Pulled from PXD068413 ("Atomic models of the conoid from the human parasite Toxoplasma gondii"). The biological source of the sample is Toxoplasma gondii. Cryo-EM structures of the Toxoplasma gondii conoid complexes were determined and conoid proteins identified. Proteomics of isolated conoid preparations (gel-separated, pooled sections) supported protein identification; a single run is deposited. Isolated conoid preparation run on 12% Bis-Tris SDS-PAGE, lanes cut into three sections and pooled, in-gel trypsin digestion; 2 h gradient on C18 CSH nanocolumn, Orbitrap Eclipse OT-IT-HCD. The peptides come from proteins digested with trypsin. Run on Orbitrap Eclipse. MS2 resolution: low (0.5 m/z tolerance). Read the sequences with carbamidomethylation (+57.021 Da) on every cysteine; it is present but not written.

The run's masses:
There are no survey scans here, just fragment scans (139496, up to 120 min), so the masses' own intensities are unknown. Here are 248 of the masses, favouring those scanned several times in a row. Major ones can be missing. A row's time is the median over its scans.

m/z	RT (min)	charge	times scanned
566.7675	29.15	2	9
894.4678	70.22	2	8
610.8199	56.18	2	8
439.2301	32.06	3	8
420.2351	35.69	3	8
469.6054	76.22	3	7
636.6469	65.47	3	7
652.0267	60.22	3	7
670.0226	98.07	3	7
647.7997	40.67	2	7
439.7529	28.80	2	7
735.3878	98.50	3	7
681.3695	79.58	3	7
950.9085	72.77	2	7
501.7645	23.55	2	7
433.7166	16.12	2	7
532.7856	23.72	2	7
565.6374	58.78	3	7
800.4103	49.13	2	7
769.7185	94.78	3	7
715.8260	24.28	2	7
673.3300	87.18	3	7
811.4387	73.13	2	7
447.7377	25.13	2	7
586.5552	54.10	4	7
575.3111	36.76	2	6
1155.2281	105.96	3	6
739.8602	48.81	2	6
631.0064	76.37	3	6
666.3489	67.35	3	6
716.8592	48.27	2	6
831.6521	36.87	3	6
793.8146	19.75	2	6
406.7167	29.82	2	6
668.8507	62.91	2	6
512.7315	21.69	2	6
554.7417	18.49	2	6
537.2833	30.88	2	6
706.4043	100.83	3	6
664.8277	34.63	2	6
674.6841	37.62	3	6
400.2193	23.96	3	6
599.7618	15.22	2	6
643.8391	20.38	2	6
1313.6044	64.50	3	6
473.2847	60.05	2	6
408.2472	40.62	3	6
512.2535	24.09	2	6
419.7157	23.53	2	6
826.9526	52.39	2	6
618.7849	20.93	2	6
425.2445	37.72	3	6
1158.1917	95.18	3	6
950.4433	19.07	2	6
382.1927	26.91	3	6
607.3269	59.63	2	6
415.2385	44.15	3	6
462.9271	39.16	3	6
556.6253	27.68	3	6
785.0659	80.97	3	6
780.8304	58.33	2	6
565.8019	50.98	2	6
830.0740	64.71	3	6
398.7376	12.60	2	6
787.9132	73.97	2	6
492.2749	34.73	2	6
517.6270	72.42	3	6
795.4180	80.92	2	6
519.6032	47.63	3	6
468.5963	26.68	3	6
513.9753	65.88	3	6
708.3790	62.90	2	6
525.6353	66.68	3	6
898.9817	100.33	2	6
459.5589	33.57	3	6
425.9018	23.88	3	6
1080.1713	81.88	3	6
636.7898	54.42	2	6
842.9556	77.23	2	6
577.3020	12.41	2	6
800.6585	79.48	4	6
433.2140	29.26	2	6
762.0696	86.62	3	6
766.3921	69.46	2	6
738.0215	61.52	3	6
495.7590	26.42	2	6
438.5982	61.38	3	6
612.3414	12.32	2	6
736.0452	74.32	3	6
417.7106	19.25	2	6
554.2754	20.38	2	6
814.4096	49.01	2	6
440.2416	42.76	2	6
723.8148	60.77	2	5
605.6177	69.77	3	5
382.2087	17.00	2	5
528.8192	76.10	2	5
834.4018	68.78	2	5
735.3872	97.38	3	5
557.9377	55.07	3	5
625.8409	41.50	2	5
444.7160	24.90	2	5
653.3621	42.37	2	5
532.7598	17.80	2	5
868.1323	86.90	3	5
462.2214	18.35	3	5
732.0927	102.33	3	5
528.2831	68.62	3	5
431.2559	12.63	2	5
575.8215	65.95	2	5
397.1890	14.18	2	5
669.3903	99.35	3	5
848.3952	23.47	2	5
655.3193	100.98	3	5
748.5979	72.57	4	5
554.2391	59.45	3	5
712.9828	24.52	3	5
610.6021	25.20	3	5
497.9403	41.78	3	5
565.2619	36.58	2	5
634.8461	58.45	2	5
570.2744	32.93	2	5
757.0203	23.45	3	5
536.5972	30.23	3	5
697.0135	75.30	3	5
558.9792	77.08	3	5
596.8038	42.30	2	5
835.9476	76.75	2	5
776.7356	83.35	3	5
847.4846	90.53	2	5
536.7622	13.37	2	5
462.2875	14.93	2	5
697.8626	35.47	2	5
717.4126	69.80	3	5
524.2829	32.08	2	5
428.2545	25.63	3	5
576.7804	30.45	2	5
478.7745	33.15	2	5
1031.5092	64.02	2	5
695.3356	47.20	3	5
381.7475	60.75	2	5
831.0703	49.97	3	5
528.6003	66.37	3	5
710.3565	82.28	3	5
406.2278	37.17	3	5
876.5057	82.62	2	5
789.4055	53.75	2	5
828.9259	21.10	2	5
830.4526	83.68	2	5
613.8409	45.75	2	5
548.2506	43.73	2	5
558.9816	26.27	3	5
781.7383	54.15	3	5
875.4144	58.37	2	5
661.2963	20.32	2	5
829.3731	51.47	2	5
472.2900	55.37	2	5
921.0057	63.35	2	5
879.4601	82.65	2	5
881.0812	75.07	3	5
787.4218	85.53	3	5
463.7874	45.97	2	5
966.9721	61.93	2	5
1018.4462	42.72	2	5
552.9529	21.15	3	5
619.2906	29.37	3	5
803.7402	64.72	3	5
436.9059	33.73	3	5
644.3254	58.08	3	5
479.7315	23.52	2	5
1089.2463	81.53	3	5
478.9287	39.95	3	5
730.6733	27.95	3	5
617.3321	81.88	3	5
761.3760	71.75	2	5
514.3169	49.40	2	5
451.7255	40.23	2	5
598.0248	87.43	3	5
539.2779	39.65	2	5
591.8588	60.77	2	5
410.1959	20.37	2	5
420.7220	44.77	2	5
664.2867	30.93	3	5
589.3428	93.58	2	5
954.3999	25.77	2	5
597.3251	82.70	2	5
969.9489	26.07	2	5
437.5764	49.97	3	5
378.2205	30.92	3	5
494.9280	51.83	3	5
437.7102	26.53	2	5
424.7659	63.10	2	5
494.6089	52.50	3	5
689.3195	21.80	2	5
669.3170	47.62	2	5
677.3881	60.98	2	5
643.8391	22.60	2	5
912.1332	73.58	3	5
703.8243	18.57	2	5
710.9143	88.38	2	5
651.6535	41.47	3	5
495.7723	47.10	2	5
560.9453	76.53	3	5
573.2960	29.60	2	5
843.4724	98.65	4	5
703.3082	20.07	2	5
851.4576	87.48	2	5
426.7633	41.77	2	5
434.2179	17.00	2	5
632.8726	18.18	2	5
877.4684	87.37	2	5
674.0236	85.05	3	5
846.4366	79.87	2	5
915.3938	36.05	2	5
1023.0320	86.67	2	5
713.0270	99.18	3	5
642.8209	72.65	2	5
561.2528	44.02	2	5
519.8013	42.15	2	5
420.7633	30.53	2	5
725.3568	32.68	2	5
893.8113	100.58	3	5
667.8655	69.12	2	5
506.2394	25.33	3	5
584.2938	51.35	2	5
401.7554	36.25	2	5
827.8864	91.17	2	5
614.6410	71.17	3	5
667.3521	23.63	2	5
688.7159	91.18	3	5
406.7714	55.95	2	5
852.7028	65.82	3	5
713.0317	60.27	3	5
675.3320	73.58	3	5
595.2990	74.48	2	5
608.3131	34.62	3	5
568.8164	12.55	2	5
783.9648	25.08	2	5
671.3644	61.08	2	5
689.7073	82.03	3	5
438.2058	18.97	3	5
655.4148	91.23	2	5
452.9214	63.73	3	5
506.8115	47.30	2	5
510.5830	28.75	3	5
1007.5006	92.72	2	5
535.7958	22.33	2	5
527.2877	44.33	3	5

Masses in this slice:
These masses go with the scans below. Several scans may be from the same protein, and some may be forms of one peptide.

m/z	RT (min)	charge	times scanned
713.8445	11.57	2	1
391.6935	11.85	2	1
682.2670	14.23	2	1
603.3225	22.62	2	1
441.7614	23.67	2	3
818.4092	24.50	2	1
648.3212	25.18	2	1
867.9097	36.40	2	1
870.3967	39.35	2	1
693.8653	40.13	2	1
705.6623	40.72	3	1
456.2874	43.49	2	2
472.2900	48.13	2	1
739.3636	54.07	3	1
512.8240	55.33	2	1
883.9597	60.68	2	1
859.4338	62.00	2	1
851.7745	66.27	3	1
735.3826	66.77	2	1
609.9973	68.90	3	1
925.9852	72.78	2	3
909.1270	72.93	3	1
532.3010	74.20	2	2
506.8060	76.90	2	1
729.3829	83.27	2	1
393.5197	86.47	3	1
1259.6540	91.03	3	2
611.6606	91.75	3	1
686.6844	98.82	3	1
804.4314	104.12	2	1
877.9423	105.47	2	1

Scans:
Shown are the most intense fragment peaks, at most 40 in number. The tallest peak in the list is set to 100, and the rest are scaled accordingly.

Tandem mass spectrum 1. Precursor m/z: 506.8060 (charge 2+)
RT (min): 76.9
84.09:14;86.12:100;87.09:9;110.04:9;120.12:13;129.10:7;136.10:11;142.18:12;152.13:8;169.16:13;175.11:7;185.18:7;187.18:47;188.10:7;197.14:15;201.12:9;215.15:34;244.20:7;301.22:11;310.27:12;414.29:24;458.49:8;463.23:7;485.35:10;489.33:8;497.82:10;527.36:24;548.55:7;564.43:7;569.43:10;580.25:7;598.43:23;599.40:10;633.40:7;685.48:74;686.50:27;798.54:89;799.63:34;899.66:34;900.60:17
Proposed sequence: unidentified

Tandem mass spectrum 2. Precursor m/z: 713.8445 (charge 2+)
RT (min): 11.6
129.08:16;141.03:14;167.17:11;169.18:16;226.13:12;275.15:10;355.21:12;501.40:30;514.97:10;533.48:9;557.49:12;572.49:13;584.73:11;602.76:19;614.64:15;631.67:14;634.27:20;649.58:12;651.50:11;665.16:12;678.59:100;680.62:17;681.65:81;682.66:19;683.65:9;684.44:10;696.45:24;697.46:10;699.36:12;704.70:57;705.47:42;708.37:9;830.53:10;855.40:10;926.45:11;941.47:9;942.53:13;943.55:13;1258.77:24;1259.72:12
Proposed sequence: APGGGGEAEEAPEKK, 0.99
Protein: Eukaryotic initiation factor-4E, putative (TGME49_315150, A0A125YXR9)
Ions assigned: 275.15 (y2) | 501.40 (y4) | 572.49 (y5) | 830.53 (y7) | 1258.77 (y13) | 678.59 (y14++) | 169.18 (b2) | 226.13 (b3) | 855.40 (b10) | 926.45 (b11) | 684.44 (y6-NH3) | 708.37 (b9-H2O) | 141.03 (a2) | 704.70 (precursor-H2O++) | 1259.72 (y13 M+1)

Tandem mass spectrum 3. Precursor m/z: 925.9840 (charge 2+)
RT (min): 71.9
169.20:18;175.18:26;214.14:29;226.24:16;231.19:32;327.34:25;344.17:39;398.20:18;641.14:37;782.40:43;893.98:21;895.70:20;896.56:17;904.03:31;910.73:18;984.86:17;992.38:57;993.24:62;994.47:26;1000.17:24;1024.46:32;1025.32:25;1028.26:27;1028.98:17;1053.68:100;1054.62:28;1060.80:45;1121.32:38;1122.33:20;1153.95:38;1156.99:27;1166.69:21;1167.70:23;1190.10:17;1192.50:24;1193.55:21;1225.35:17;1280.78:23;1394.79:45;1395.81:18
Proposed sequence: TELINNLGTIAQSGTYR, 0.99
Protein: Hsp90 domain-containing protein (TGME49_310430, S8EUY3)
Ions assigned: 175.18 (y1) | 782.40 (y7) | 895.70 (y8) | 1053.68 (y10) | 1166.69 (y11) | 1280.78 (y12) | 641.14 (y12++) | 1394.79 (y13) | 231.19 (b2) | 344.17 (b3) | 214.14 (b2-NH3) | 1054.62 (y10 M+1)

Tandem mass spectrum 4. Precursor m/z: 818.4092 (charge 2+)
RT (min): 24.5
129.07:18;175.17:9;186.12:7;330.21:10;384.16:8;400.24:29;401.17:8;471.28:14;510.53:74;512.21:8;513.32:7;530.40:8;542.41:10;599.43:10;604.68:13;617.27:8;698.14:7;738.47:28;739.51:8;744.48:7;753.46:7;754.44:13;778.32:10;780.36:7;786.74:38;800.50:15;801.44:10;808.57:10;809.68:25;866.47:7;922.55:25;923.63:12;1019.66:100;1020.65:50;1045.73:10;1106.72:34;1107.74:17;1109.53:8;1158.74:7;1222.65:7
Proposed sequence: EASGGQSPPSPVAAPQR, 0.99
Protein: Hydrolase, NUDIX family protein (TGME49_227450, S8GFM7)
Ions assigned: 175.17 (y1) | 400.24 (y3) | 471.28 (y4) | 542.41 (y5) | 738.47 (y7) | 922.55 (y9) | 1019.66 (y10) | 510.53 (y10++) | 1106.72 (y11) | 530.40 (b6) | 617.27 (b7) | 808.57 (y8-NH3) | 384.16 (b5-H2O) | 512.21 (b6-H2O) | 599.43 (b7-H2O) | 809.68 (precursor-H2O++) | 401.17 (y3 M+1) | 739.51 (y7 M+1) | 923.63 (y9 M+1) | 1020.65 (y10 M+1) | 1107.74 (y11 M+1)

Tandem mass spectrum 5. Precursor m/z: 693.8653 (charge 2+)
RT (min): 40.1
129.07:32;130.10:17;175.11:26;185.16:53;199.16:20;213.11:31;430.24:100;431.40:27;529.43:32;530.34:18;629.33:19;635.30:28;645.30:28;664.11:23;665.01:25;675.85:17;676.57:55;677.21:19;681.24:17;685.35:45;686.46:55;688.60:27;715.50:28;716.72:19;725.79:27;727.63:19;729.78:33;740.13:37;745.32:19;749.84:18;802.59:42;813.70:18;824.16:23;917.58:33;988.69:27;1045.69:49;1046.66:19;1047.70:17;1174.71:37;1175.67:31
Proposed sequence: VLEGADSSVVPGTR, 0.99
Protein: Hydrolase, NUDIX family protein (TGME49_227450, S8GFM7)
Ions assigned: 175.11 (y1) | 430.24 (y4) | 529.43 (y5) | 715.50 (y7) | 802.59 (y8) | 917.58 (y9) | 988.69 (y10) | 1045.69 (y11) | 1174.71 (y12) | 213.11 (b2) | 185.16 (a2) | 685.35 (precursor-H2O++) | 431.40 (y4 M+1) | 1046.66 (y11 M+1) | 1175.67 (y12 M+1)

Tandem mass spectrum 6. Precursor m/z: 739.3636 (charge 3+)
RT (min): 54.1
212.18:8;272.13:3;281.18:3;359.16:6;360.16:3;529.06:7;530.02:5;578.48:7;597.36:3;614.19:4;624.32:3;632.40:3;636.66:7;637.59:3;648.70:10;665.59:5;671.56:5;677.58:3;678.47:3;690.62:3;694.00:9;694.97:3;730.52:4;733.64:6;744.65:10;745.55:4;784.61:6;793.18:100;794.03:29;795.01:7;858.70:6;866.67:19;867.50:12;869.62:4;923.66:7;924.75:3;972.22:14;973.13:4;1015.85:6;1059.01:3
Proposed sequence: VSSPNFPTGGPPEASFSERPR, 0.99
Protein: Uncharacterized protein (TGME49_236560, S8EWA6)
Ions assigned: 272.13 (y2) | 665.59 (y12++) | 694.00 (y13++) | 744.65 (y14++) | 793.18 (y15++) | 866.67 (y16++) | 923.66 (y17++) | 972.22 (y18++) | 648.70 (y18+++) | 1059.01 (y20++) | 632.40 (b6)

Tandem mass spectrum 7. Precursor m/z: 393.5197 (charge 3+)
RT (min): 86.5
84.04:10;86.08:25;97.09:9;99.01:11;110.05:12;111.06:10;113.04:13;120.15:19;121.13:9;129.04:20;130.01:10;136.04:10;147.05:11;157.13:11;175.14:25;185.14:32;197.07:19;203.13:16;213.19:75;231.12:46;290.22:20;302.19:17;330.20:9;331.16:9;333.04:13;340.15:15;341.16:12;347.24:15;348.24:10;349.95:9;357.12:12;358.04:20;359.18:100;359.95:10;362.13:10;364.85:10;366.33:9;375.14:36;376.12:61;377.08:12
Proposed sequence: SSAFAAAEPGDR, 0.20; RSCSGRAGGDR, 0.05
Different peptides fit this precursor.
Protein: aspartate--tRNA ligase (TGME49_202530, S8F9A0), if the peptide is right
Ions assigned (best match): 290.22 (y2) | 347.24 (y3) | 375.14 (b4-H2O) | 359.18 (b8-H2O++) | 157.13 (b2-H2O or y1-H2O) | 175.14 (y1 or b2) | 120.15 (imm. F)

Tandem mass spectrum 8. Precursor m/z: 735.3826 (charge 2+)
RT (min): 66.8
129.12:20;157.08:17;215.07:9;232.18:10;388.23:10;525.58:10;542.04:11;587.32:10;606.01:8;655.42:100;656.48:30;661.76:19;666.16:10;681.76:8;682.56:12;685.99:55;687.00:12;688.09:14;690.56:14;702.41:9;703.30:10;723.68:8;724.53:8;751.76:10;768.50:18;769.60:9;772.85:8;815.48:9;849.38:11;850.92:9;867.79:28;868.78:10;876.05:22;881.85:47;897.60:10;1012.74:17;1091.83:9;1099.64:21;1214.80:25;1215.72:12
Proposed sequence: GVVDSDELPLNVGR, 0.99
Protein: Hsp90 domain-containing protein (TGME49_310430, S8EUY3)
Ions assigned: 232.18 (y2) | 655.42 (y6) | 768.50 (y7) | 897.60 (y8) | 1099.64 (y10) | 157.08 (b2) | 702.41 (b7) | 815.48 (b8) | 215.07 (y2-NH3) | 129.12 (a2) | 656.48 (y6 M+1) | 769.60 (y7 M+1)

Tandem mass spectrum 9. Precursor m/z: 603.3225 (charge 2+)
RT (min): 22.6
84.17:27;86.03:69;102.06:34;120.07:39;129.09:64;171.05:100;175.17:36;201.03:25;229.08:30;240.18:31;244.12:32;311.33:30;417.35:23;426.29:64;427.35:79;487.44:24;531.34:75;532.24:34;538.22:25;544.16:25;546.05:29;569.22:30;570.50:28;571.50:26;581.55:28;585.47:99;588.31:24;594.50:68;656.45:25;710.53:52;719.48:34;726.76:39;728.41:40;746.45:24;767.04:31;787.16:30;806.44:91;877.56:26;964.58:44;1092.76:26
Proposed sequence: LGASASSTPLSSK, 0.99
Protein: Hydrolase, NUDIX family protein (TGME49_227450, S8GFM7)
Ions assigned: 531.34 (y5) | 719.48 (y7) | 806.44 (y8) | 877.56 (y9) | 964.58 (y10) | 1092.76 (y12) | 171.05 (b2) | 487.44 (b6) | 129.09 (y1-H2O) | 417.35 (y4-NH3) | 311.33 (b4-H2O) | 594.50 (precursor-H2O++) | 532.24 (y5 M+1)

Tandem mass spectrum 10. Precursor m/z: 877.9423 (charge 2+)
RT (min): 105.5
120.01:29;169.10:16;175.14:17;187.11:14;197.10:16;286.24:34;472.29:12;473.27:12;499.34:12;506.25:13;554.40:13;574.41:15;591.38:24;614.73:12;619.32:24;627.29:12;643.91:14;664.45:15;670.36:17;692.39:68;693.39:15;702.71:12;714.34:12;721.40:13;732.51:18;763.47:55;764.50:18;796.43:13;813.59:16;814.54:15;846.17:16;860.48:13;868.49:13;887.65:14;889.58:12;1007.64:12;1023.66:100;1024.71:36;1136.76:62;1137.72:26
Proposed sequence: DAFDGLIFLAPQEYR, 0.99
Protein: Ubiquitin-conjugating enzyme subfamily protein (TGME49_259090, S8GLI3)
Ions assigned: 175.14 (y1) | 692.39 (y5) | 763.47 (y6) | 1023.66 (y8) | 1136.76 (y9) | 187.11 (b2) | 506.25 (b5) | 619.32 (b6) | 732.51 (b7) | 169.10 (b2-H2O) | 714.34 (b7-H2O) | 591.38 (a6) | 120.01 (imm. F) | 693.39 (y5 M+1) | 764.50 (y6 M+1) | 1024.71 (y8 M+1) | 1137.72 (y9 M+1)

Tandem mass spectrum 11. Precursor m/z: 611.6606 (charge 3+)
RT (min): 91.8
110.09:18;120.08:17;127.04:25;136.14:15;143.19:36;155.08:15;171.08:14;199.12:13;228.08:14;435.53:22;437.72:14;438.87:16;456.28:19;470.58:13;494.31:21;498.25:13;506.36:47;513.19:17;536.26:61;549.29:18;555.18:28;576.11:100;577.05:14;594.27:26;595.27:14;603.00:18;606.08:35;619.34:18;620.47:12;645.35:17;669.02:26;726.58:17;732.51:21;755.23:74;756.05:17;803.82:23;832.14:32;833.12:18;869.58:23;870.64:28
Proposed sequence: GIGPGDADPLAHLLPFSR, 0.99
Protein: Uncharacterized protein (TGME49_236560, S8EWA6)
Ions assigned: 506.36 (y4) | 619.34 (y5) | 732.51 (y6) | 869.58 (y7) | 435.53 (y7++) | 576.11 (y10++) | 669.02 (y12++) | 726.58 (y13++) | 755.23 (y14++) | 803.82 (y15++) | 536.26 (y15+++) | 832.14 (y16++) | 555.18 (y16+++) | 171.08 (b2) | 228.08 (b3) | 143.19 (a2) | 606.08 (precursor-H2O+++) | 110.09 (imm. H) | 120.08 (imm. F)

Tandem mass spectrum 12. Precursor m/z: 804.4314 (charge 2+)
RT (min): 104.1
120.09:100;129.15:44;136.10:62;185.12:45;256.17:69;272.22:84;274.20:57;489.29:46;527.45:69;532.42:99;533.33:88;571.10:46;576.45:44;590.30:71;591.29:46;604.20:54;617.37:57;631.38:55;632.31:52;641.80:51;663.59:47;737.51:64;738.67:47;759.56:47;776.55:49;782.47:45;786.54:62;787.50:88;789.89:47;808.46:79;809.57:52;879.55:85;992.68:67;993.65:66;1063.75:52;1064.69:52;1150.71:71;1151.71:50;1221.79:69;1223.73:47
Proposed sequence: SSVIASALAAFGNFPR, 0.99
Protein: Ubiquitin-conjugating enzyme subfamily protein (TGME49_259090, S8GLI3)
Ions assigned: 272.22 (y2) | 590.30 (y5) | 737.51 (y6) | 808.46 (y7) | 879.55 (y8) | 992.68 (y9) | 1063.75 (y10) | 532.42 (y10++) | 1150.71 (y11) | 1221.79 (y12) | 274.20 (b3) | 527.45 (b6-H2O) | 120.09 (imm. F) | 809.57 (y7 M+1) | 1151.71 (y11 M+1)

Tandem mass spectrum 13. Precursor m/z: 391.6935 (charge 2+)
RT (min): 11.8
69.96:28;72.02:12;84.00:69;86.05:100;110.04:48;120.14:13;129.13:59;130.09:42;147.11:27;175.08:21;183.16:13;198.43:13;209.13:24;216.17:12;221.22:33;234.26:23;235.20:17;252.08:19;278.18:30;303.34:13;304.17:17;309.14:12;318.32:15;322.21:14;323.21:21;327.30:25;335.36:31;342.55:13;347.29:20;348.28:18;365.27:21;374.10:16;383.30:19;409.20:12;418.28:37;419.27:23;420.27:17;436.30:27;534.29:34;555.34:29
Proposed sequence: no reliable match

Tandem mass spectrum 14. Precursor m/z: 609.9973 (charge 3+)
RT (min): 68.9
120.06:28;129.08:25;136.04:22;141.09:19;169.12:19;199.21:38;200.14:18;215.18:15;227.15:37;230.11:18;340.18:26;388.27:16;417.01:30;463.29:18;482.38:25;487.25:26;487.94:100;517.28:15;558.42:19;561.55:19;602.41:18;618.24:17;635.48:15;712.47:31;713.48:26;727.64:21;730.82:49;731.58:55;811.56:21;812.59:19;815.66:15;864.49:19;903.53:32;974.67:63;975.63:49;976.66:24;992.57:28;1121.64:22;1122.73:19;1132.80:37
Proposed sequence: GAAPAPEIFPFQAEVKR, 0.90
Protein: Hsp90 domain-containing protein (TGME49_310430, S8EUY3)
Ions assigned: 602.41 (y5) | 974.67 (y8) | 1121.64 (y9) | 561.55 (y9++) | 618.24 (y10++) | 730.82 (y12++) | 129.08 (b2) | 712.47 (y6-H2O) | 340.18 (a5) | 487.94 (y8++ or y12+++) | 120.06 (imm. F) | 975.63 (y8 M+1) | 1122.73 (y9 M+1)

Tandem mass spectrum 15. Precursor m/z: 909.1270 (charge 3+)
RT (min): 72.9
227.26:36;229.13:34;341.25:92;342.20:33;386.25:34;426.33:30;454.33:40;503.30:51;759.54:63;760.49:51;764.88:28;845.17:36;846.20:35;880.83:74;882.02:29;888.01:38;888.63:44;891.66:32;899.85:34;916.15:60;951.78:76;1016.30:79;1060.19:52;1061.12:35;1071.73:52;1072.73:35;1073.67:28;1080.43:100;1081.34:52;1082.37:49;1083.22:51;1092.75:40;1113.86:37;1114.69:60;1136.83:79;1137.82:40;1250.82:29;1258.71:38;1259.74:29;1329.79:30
Proposed sequence: LLNLLQEAAACGAAAGGANAEGAKPSGSR, 0.99
Protein: Uncharacterized protein (TGME49_236560, S8EWA6)
Ions assigned: 503.30 (y5) | 759.54 (y8) | 888.63 (y9) | 1258.71 (y14) | 1329.79 (y15) | 764.88 (y18++) | 845.17 (y19++) | 880.83 (y20++) | 916.15 (y21++) | 951.78 (y22++) | 1016.30 (y23++) | 1080.43 (y24++) | 1136.83 (y25++) | 227.26 (b2) | 341.25 (b3) | 454.33 (b4) | 1259.74 (y14 M+1)

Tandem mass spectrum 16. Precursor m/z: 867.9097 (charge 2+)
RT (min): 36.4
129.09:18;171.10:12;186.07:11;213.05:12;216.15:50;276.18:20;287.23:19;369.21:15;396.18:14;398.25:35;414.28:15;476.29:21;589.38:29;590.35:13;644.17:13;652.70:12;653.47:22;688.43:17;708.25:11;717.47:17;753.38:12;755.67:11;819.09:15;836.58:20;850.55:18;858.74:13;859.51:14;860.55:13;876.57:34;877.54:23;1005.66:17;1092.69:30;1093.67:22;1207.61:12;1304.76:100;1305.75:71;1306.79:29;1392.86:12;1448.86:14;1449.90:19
Proposed sequence: TNAGSPDSESTVLAETR, 0.99
Protein: Hydrolase, NUDIX family protein (TGME49_227450, S8GFM7)
Ions assigned: 276.18 (y2) | 476.29 (y4) | 589.38 (y5) | 688.43 (y6) | 876.57 (y8) | 1005.66 (y9) | 1092.69 (y10) | 1207.61 (y11) | 1304.76 (y12) | 1448.86 (y14) | 216.15 (b2) | 287.23 (b3) | 414.28 (b5-NH3) | 590.35 (y5 M+1) | 877.54 (y8 M+1) | 1093.67 (y10 M+1) | 1305.75 (y12 M+1)

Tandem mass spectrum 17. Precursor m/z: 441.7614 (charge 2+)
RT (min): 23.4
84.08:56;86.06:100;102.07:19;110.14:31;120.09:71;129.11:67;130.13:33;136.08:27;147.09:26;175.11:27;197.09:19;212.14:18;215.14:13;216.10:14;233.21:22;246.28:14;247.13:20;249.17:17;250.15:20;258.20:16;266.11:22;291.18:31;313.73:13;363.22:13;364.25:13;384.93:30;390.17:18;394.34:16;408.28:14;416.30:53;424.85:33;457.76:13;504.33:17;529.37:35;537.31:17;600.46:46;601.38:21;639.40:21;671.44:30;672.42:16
Proposed sequence: NPAALAAVR, 0.99
Protein: Uncharacterized protein (TGME49_236560, S8EWA6)
Ions assigned: 175.11 (y1) | 416.30 (y4) | 529.37 (y5) | 600.46 (y6) | 671.44 (y7) | 384.93 (y8++) | 212.14 (b2) | 266.11 (b3-NH3) | 86.06 (imm. L/I) | 601.38 (y6 M+1) | 672.42 (y7 M+1)

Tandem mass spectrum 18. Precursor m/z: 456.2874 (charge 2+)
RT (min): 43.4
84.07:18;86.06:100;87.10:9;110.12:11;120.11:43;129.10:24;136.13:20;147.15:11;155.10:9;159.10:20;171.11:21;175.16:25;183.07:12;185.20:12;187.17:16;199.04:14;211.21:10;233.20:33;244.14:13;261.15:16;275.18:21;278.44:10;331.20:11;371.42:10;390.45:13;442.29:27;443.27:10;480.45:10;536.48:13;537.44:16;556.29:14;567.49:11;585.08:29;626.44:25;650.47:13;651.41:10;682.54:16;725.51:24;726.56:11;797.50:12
Proposed sequence: SVVALPVAR, 0.99
Protein: ELM2 domain-containing protein (TGME49_275680, A0A125YID4)
Ions assigned: 175.16 (y1) | 442.29 (y4) | 278.44 (y5++) | 626.44 (y6) | 725.51 (y7) | 187.17 (b2) | 567.49 (b6) | 159.10 (a2) | 86.06 (imm. L/I) | 443.27 (y4 M+1) | 726.56 (y7 M+1)

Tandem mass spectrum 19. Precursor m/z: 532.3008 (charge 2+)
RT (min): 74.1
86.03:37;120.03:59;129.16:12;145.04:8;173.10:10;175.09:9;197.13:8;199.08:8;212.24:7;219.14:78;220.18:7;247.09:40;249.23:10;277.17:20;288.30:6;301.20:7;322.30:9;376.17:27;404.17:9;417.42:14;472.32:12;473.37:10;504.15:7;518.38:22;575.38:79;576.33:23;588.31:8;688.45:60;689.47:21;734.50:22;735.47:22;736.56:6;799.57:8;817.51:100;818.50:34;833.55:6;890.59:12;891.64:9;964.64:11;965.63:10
Proposed sequence: VFEIGPVFR, 0.99
Protein: aspartate--tRNA ligase (TGME49_202530, S8F9A0)
Ions assigned: 175.09 (y1) | 322.30 (y2) | 518.38 (y4) | 575.38 (y5) | 288.30 (y5++) | 688.45 (y6) | 817.51 (y7) | 964.64 (y8) | 247.09 (b2) | 376.17 (b3) | 404.17 (y3-NH3) | 799.57 (y7-H2O) | 219.14 (a2) | 86.03 (imm. L/I) | 120.03 (imm. F) | 576.33 (y5 M+1) | 689.47 (y6 M+1) | 818.50 (y7 M+1)

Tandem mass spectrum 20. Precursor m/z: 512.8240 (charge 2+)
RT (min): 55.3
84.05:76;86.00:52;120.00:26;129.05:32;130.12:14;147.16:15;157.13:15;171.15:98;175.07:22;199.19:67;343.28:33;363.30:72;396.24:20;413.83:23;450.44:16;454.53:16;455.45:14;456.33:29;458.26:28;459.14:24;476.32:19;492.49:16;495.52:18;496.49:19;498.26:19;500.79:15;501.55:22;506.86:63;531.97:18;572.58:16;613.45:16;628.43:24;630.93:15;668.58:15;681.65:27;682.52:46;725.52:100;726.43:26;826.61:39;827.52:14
Proposed sequence: VVTPGLPTLK, 0.99
Protein: Hydrolase, NUDIX family protein (TGME49_227450, S8GFM7)
Ions assigned: 147.16 (y1) | 458.26 (y4) | 628.43 (y6) | 725.52 (y7) | 363.30 (y7++) | 826.61 (y8) | 413.83 (y8++) | 199.19 (b2) | 129.05 (y1-H2O) | 343.28 (y3-H2O) | 171.15 (a2) | 86.00 (imm. L/I) | 726.43 (y7 M+1) | 827.52 (y8 M+1)

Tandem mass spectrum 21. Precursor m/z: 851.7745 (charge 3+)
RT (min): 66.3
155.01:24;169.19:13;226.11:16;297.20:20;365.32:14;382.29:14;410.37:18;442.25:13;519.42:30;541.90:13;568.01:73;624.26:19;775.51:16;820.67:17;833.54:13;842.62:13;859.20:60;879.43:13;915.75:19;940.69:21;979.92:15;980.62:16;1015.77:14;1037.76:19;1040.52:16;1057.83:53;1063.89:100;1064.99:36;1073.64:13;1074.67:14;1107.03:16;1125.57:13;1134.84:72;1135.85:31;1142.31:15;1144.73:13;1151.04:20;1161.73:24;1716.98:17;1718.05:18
Proposed sequence: GPVSSPAGALPEAFQAATSQGTRPQK, 0.90
Protein: Hydrolase, NUDIX family protein (TGME49_227450, S8GFM7)
Ions assigned: 1073.64 (y10) | 1144.73 (y11) | 1716.98 (y16) | 859.20 (y16++) | 915.75 (y17++) | 979.92 (y19++) | 1063.89 (y21++) | 1107.03 (y22++) | 1151.04 (y23++) | 155.01 (b2) | 1134.84 (b13) | 568.01 (b13++) | 410.37 (b5-H2O) | 226.11 (a3) | 1135.85 (b13 M+1) | 1718.05 (y16 M+1)

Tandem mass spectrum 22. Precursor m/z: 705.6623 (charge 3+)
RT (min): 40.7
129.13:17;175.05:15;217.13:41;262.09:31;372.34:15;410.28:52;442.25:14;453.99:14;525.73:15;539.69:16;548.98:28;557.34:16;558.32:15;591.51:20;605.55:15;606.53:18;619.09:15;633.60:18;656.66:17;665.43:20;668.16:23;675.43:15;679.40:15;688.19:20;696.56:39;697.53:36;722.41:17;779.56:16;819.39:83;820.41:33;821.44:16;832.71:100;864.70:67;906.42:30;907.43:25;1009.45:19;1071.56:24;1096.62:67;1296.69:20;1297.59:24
Proposed sequence: AGPERPCALSGLSPCGAGDSR, 0.90
Protein: Uncharacterized protein (TGME49_236560, S8EWA6)
Ions assigned: 175.05 (y1) | 262.09 (y2) | 722.41 (y7) | 819.39 (y8) | 410.28 (y8++) | 906.42 (y9) | 453.99 (y9++) | 129.13 (b2) | 1096.62 (b11) | 548.98 (b11++) | 605.55 (b12++) | 1296.69 (b13) | 665.43 (y14-H2O++) | 832.71 (b17-H2O++) | 820.41 (y8 M+1)

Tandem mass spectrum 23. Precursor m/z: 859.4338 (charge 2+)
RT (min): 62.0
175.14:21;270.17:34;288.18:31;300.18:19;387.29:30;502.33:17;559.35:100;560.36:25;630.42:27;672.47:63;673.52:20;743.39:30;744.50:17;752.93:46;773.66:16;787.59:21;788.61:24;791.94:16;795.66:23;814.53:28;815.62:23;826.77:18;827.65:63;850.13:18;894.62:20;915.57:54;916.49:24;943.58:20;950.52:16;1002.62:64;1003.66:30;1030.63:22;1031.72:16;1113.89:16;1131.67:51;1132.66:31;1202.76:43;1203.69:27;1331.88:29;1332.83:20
Proposed sequence: SSIVEAESGADIPSISR, 0.99
Protein: Replication factor-a protein 1 (Rpa1) subfamily protein (TGME49_236080, S8G4V7)
Ions assigned: 559.35 (y5) | 672.47 (y6) | 787.59 (y7) | 915.57 (y9) | 1002.62 (y10) | 1131.67 (y11) | 1202.76 (y12) | 1331.88 (y13) | 288.18 (b3) | 387.29 (b4) | 270.17 (b3-H2O) | 175.14 (b2 or y1) | 560.36 (y5 M+1) | 673.52 (y6 M+1) | 916.49 (y9 M+1) | 1003.66 (y10 M+1) | 1132.66 (y11 M+1) | 1203.69 (y12 M+1) | 1332.83 (y13 M+1)

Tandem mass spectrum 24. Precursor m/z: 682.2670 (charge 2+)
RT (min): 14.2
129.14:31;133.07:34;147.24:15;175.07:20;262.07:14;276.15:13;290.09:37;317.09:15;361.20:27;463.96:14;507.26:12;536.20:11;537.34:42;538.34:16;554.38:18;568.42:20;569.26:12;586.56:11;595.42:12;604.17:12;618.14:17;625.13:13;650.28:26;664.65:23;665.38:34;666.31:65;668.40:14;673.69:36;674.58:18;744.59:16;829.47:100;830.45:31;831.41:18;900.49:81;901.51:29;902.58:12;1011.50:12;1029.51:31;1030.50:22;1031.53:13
Proposed sequence: SSCEAYETCTR, 0.99
Protein: Uncharacterized protein (TGME49_297465, S8F8C9)
Ions assigned: 276.15 (y2) | 537.34 (y4) | 666.31 (y5) | 829.47 (y6) | 900.49 (y7) | 1029.51 (y8) | 595.42 (y9++) | 1011.50 (y8-H2O) | 317.09 (b3-H2O) | 147.24 (a2) | 507.26 (a5) | 175.07 (b2 or y1) | 673.69 (precursor-H2O++) | 538.34 (y4 M+1) | 830.45 (y6 M+1) | 901.51 (y7 M+1) | 1030.50 (y8 M+1)

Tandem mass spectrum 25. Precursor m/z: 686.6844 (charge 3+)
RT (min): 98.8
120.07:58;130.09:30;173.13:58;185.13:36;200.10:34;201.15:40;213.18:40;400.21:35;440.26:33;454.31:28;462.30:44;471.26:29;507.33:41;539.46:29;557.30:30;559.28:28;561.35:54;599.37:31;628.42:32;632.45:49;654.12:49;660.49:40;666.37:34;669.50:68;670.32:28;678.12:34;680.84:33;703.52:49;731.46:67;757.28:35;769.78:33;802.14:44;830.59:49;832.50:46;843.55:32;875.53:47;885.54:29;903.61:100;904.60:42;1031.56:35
Proposed sequence: SLEQVAQEAAQAEAAVLSDK, 0.99
Protein: Replication factor-a protein 1 (Rpa1) subfamily protein (TGME49_236080, S8G4V7)
Ions assigned: 462.30 (y4) | 561.35 (y5) | 632.45 (y6) | 703.52 (y7) | 832.50 (y8) | 903.61 (y9) | 1031.56 (y10) | 201.15 (b2) | 557.30 (b5) | 628.42 (b6) | 130.09 (y1-NH3) | 440.26 (b4-H2O) | 539.46 (b5-H2O) | 669.50 (b13-H2O++) | 173.13 (a2) | 885.54 (b8 or y9-H2O) | 680.84 (precursor-H2O+++) | 904.60 (y9 M+1)

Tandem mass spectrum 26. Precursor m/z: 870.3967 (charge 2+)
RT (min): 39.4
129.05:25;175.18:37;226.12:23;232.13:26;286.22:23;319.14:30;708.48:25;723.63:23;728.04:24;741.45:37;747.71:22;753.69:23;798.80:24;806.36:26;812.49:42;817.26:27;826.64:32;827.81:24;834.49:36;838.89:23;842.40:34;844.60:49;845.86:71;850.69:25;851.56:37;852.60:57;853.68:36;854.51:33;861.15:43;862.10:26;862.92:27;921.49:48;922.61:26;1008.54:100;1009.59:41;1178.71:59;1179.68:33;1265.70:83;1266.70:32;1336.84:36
Proposed sequence: GSVCASGLSSGEESLSGR, 0.99
Protein: Uncharacterized protein (TGME49_236560, S8EWA6)
Ions assigned: 175.18 (y1) | 232.13 (y2) | 319.14 (y3) | 834.49 (y8) | 921.49 (y9) | 1008.54 (y10) | 1178.71 (y12) | 1265.70 (y13) | 1336.84 (y14) | 798.80 (y16++) | 226.12 (b3-H2O) | 861.15 (precursor-H2O++) | 922.61 (y9 M+1) | 1009.59 (y10 M+1) | 1179.68 (y12 M+1) | 1266.70 (y13 M+1)

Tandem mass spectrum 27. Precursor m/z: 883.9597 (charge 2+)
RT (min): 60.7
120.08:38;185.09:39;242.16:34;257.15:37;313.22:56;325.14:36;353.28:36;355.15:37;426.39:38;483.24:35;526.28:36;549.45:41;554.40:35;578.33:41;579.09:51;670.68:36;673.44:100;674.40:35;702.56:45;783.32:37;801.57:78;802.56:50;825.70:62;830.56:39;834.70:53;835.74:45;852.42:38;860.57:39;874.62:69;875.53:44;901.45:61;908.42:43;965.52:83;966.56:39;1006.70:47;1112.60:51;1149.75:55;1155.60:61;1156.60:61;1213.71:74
Proposed sequence: ALQQLTFGGQGSALM[+15.9949]TK, 0.99
Protein: Hydrolase, NUDIX family protein (TGME49_227450, S8GFM7)
Ions assigned: 426.39 (y8++) | 908.42 (y9) | 965.52 (y10) | 483.24 (y10++) | 1112.60 (y11) | 1213.71 (y12) | 185.09 (b2) | 313.22 (b3) | 554.40 (b5) | 120.08 (imm. F) | 966.56 (y10 M+1)

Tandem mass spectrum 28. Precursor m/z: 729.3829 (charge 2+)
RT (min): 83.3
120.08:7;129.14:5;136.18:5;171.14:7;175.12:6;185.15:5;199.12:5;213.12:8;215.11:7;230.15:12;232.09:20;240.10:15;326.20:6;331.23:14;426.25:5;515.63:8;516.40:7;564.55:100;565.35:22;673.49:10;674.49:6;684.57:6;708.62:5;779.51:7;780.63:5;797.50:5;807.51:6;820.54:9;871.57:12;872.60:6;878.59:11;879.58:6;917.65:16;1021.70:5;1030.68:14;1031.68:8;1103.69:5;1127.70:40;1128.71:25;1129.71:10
Proposed sequence: ACVPPLFGLGDVGR, 0.99
Protein: Uncharacterized protein (TGME49_236560, S8EWA6)
Ions assigned: 175.12 (y1) | 673.49 (y7) | 820.54 (y8) | 1030.68 (y10) | 1127.70 (y11) | 564.55 (y11++) | 232.09 (b2 or y2) | 331.23 (b3 or y3) | 120.08 (imm. F) | 674.49 (y7 M+1) | 1031.68 (y10 M+1) | 1128.71 (y11 M+1)

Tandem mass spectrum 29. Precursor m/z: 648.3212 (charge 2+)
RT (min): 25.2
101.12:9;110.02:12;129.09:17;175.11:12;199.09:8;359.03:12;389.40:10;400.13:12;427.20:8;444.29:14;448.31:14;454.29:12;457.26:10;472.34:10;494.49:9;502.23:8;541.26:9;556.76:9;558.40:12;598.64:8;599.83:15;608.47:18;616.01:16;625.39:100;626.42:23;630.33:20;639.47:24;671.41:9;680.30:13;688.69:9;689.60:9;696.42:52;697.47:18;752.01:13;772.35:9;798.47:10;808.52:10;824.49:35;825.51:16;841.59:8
Proposed sequence: GADDLQAPAGPQR, 0.99
Protein: Replication factor-a protein 1 (Rpa1) subfamily protein (TGME49_236080, S8G4V7)
Ions assigned: 175.11 (y1) | 400.13 (y3) | 457.26 (y4) | 625.39 (y6) | 696.42 (y7) | 824.49 (y8) | 129.09 (b2) | 359.03 (b4) | 472.34 (b5) | 671.41 (b7) | 454.29 (b5-H2O) | 101.12 (a2) | 444.29 (a5) | 639.47 (precursor-H2O++) | 626.42 (y6 M+1) | 697.47 (y7 M+1) | 825.51 (y8 M+1)

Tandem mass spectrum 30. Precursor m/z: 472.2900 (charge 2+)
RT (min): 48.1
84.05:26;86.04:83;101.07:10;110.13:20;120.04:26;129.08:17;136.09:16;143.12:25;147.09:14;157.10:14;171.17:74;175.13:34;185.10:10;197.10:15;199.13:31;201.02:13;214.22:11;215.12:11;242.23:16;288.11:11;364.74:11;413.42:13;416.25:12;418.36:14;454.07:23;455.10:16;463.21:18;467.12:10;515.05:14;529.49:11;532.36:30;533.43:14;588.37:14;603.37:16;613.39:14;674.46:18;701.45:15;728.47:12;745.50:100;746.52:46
Proposed sequence: VVAAAPLFR, 0.99
Protein: Replication factor-a protein 1 (Rpa1) subfamily protein (TGME49_236080, S8G4V7)
Ions assigned: 175.13 (y1) | 532.36 (y4) | 603.37 (y5) | 674.46 (y6) | 745.50 (y7) | 199.13 (b2) | 157.10 (y1-H2O) | 728.47 (y7-NH3) | 171.17 (a2) | 242.23 (a3) | 463.21 (precursor-H2O++) | 86.04 (imm. L/I) | 120.04 (imm. F) | 533.43 (y4 M+1) | 746.52 (y7 M+1)

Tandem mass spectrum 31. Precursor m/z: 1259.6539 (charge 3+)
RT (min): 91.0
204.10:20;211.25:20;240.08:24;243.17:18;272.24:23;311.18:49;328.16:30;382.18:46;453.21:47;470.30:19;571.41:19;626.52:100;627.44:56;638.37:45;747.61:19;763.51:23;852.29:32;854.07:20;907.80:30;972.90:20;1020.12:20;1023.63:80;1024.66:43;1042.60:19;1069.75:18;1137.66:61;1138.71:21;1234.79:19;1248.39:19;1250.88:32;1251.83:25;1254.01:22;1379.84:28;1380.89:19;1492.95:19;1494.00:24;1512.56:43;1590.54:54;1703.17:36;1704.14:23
Proposed sequence: QQAAAQGVSEQELYGASLNQPILELNPYHPIIQR at M+1, 0.75; QQAAAQGVSEQELYGASLNQPILELN[+0.9840]PYHPIIQR, 0.10
A deamidated peptide is hard to tell from a heavier isotope of the unmodified one.
Protein: Hsp90 domain-containing protein (TGME49_310430, S8EUY3)
Ions assigned (best match): 626.52 (y5) | 763.51 (y6) | 1023.63 (y8) | 1137.66 (y9) | 1250.88 (y10) | 1379.84 (y11) | 1492.95 (y12) | 1703.17 (y14) | 852.29 (y14++) | 328.16 (b3) | 470.30 (b5) | 240.08 (b2-NH3) | 311.18 (b3-NH3) | 453.21 (b5-NH3) | 638.37 (b7-NH3) | 907.80 (b18-H2O++) | 382.18 (y6++ or b4-NH3) | 1024.66 (y8 M+1) | 1138.71 (y9 M+1) | 1251.83 (y10 M+1) | 1380.89 (y11 M+1) | 1704.14 (y14 M+1)

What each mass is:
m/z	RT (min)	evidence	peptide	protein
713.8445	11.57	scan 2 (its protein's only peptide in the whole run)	APGGGGEAEEAPEKK	Eukaryotic initiation factor-4E, putative (A0A125YXR9) (rests on one peptide)
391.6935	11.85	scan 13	no label	-
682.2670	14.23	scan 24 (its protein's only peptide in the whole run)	SSCEAYETCTR	Uncharacterized protein (S8F8C9) (rests on one peptide)
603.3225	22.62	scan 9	LGASASSTPLSSK	Hydrolase, NUDIX family protein (S8GFM7)
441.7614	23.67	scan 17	NPAALAAVR	Uncharacterized protein (S8EWA6)
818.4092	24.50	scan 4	EASGGQSPPSPVAAPQR	Hydrolase, NUDIX family protein (S8GFM7)
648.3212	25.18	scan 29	GADDLQAPAGPQR	Replication factor-a protein 1 (Rpa1) subfamily protein (S8G4V7)
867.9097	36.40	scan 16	TNAGSPDSESTVLAETR	Hydrolase, NUDIX family protein (S8GFM7)
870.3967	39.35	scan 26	GSVCASGLSSGEESLSGR	Uncharacterized protein (S8EWA6)
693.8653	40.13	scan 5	VLEGADSSVVPGTR	Hydrolase, NUDIX family protein (S8GFM7)
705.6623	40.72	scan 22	AGPERPCALSGLSPCGAGDSR	Uncharacterized protein (S8EWA6)
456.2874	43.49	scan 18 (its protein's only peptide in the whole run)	SVVALPVAR	ELM2 domain-containing protein (A0A125YID4) (rests on one peptide)
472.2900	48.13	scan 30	VVAAAPLFR	Replication factor-a protein 1 (Rpa1) subfamily protein (S8G4V7)
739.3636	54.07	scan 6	VSSPNFPTGGPPEASFSERPR	Uncharacterized protein (S8EWA6)
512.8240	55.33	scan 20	VVTPGLPTLK	Hydrolase, NUDIX family protein (S8GFM7)
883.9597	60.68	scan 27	ALQQLTFGGQGSALM[+15.9949]TK	Hydrolase, NUDIX family protein (S8GFM7)
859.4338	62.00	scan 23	SSIVEAESGADIPSISR	Replication factor-a protein 1 (Rpa1) subfamily protein (S8G4V7)
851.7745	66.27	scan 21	GPVSSPAGALPEAFQAATSQGTRPQK	Hydrolase, NUDIX family protein (S8GFM7)
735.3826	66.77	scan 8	GVVDSDELPLNVGR	Hsp90 domain-containing protein (S8EUY3)
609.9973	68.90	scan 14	GAAPAPEIFPFQAEVKR	Hsp90 domain-containing protein (S8EUY3)
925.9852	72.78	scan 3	TELINNLGTIAQSGTYR	Hsp90 domain-containing protein (S8EUY3)
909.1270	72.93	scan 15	LLNLLQEAAACGAAAGGANAEGAKPSGSR	Uncharacterized protein (S8EWA6)
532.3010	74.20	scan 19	VFEIGPVFR	aspartate--tRNA ligase (S8F9A0)
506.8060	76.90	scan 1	no label	-
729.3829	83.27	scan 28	ACVPPLFGLGDVGR	Uncharacterized protein (S8EWA6)
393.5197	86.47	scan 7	SSAFAAAEPGDR (only a guess)	aspartate--tRNA ligase (S8F9A0), if the peptide is right
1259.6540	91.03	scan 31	QQAAAQGVSEQELYGASLNQPILELNPYHPIIQR at M+1 (uncertain)	Hsp90 domain-containing protein (S8EUY3)
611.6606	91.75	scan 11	GIGPGDADPLAHLLPFSR	Uncharacterized protein (S8EWA6)
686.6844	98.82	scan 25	SLEQVAQEAAQAEAAVLSDK	Replication factor-a protein 1 (Rpa1) subfamily protein (S8G4V7)
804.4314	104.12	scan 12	SSVIASALAAFGNFPR	Ubiquitin-conjugating enzyme subfamily protein (S8GLI3)
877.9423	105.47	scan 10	DAFDGLIFLAPQEYR	Ubiquitin-conjugating enzyme subfamily protein (S8GLI3)

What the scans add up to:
- Scans 3, 8, 14 and 31: 4 peptides of Hsp90 domain-containing protein (TGME49_310430, S8EUY3). These scans cover residues 240-256, 325-341, 707-720 and 988-1021 of its 1100 residues.
- Scans 4, 5, 9, 16, 20, 21 and 27: 7 peptides of Hydrolase, NUDIX family protein (TGME49_227450, S8GFM7). These scans cover residues 97-110, 452-468, 998-1023, 1158-1174, 1233-1249, 1438-1450 and 1480-1489 of its 2063 residues.
- Scans 6, 11, 15, 17, 22, 26 and 28: 7 peptides of Uncharacterized protein (TGME49_236560, S8EWA6). These scans cover residues 45-65, 287-295, 447-475, 508-528, 545-558, 764-781 and 2092-2109 of its 2482 residues.
- Scans 10 and 12: 2 peptides of Ubiquitin-conjugating enzyme subfamily protein (TGME49_259090, S8GLI3). These scans cover residues 231-246 and 280-294 of its 476 residues.
- Scans 23, 25, 29 and 30: 4 peptides of Replication factor-a protein 1 (Rpa1) subfamily protein (TGME49_236080, S8G4V7). These scans cover residues 403-415, 548-564, 711-730 and 867-875 of its 900 residues.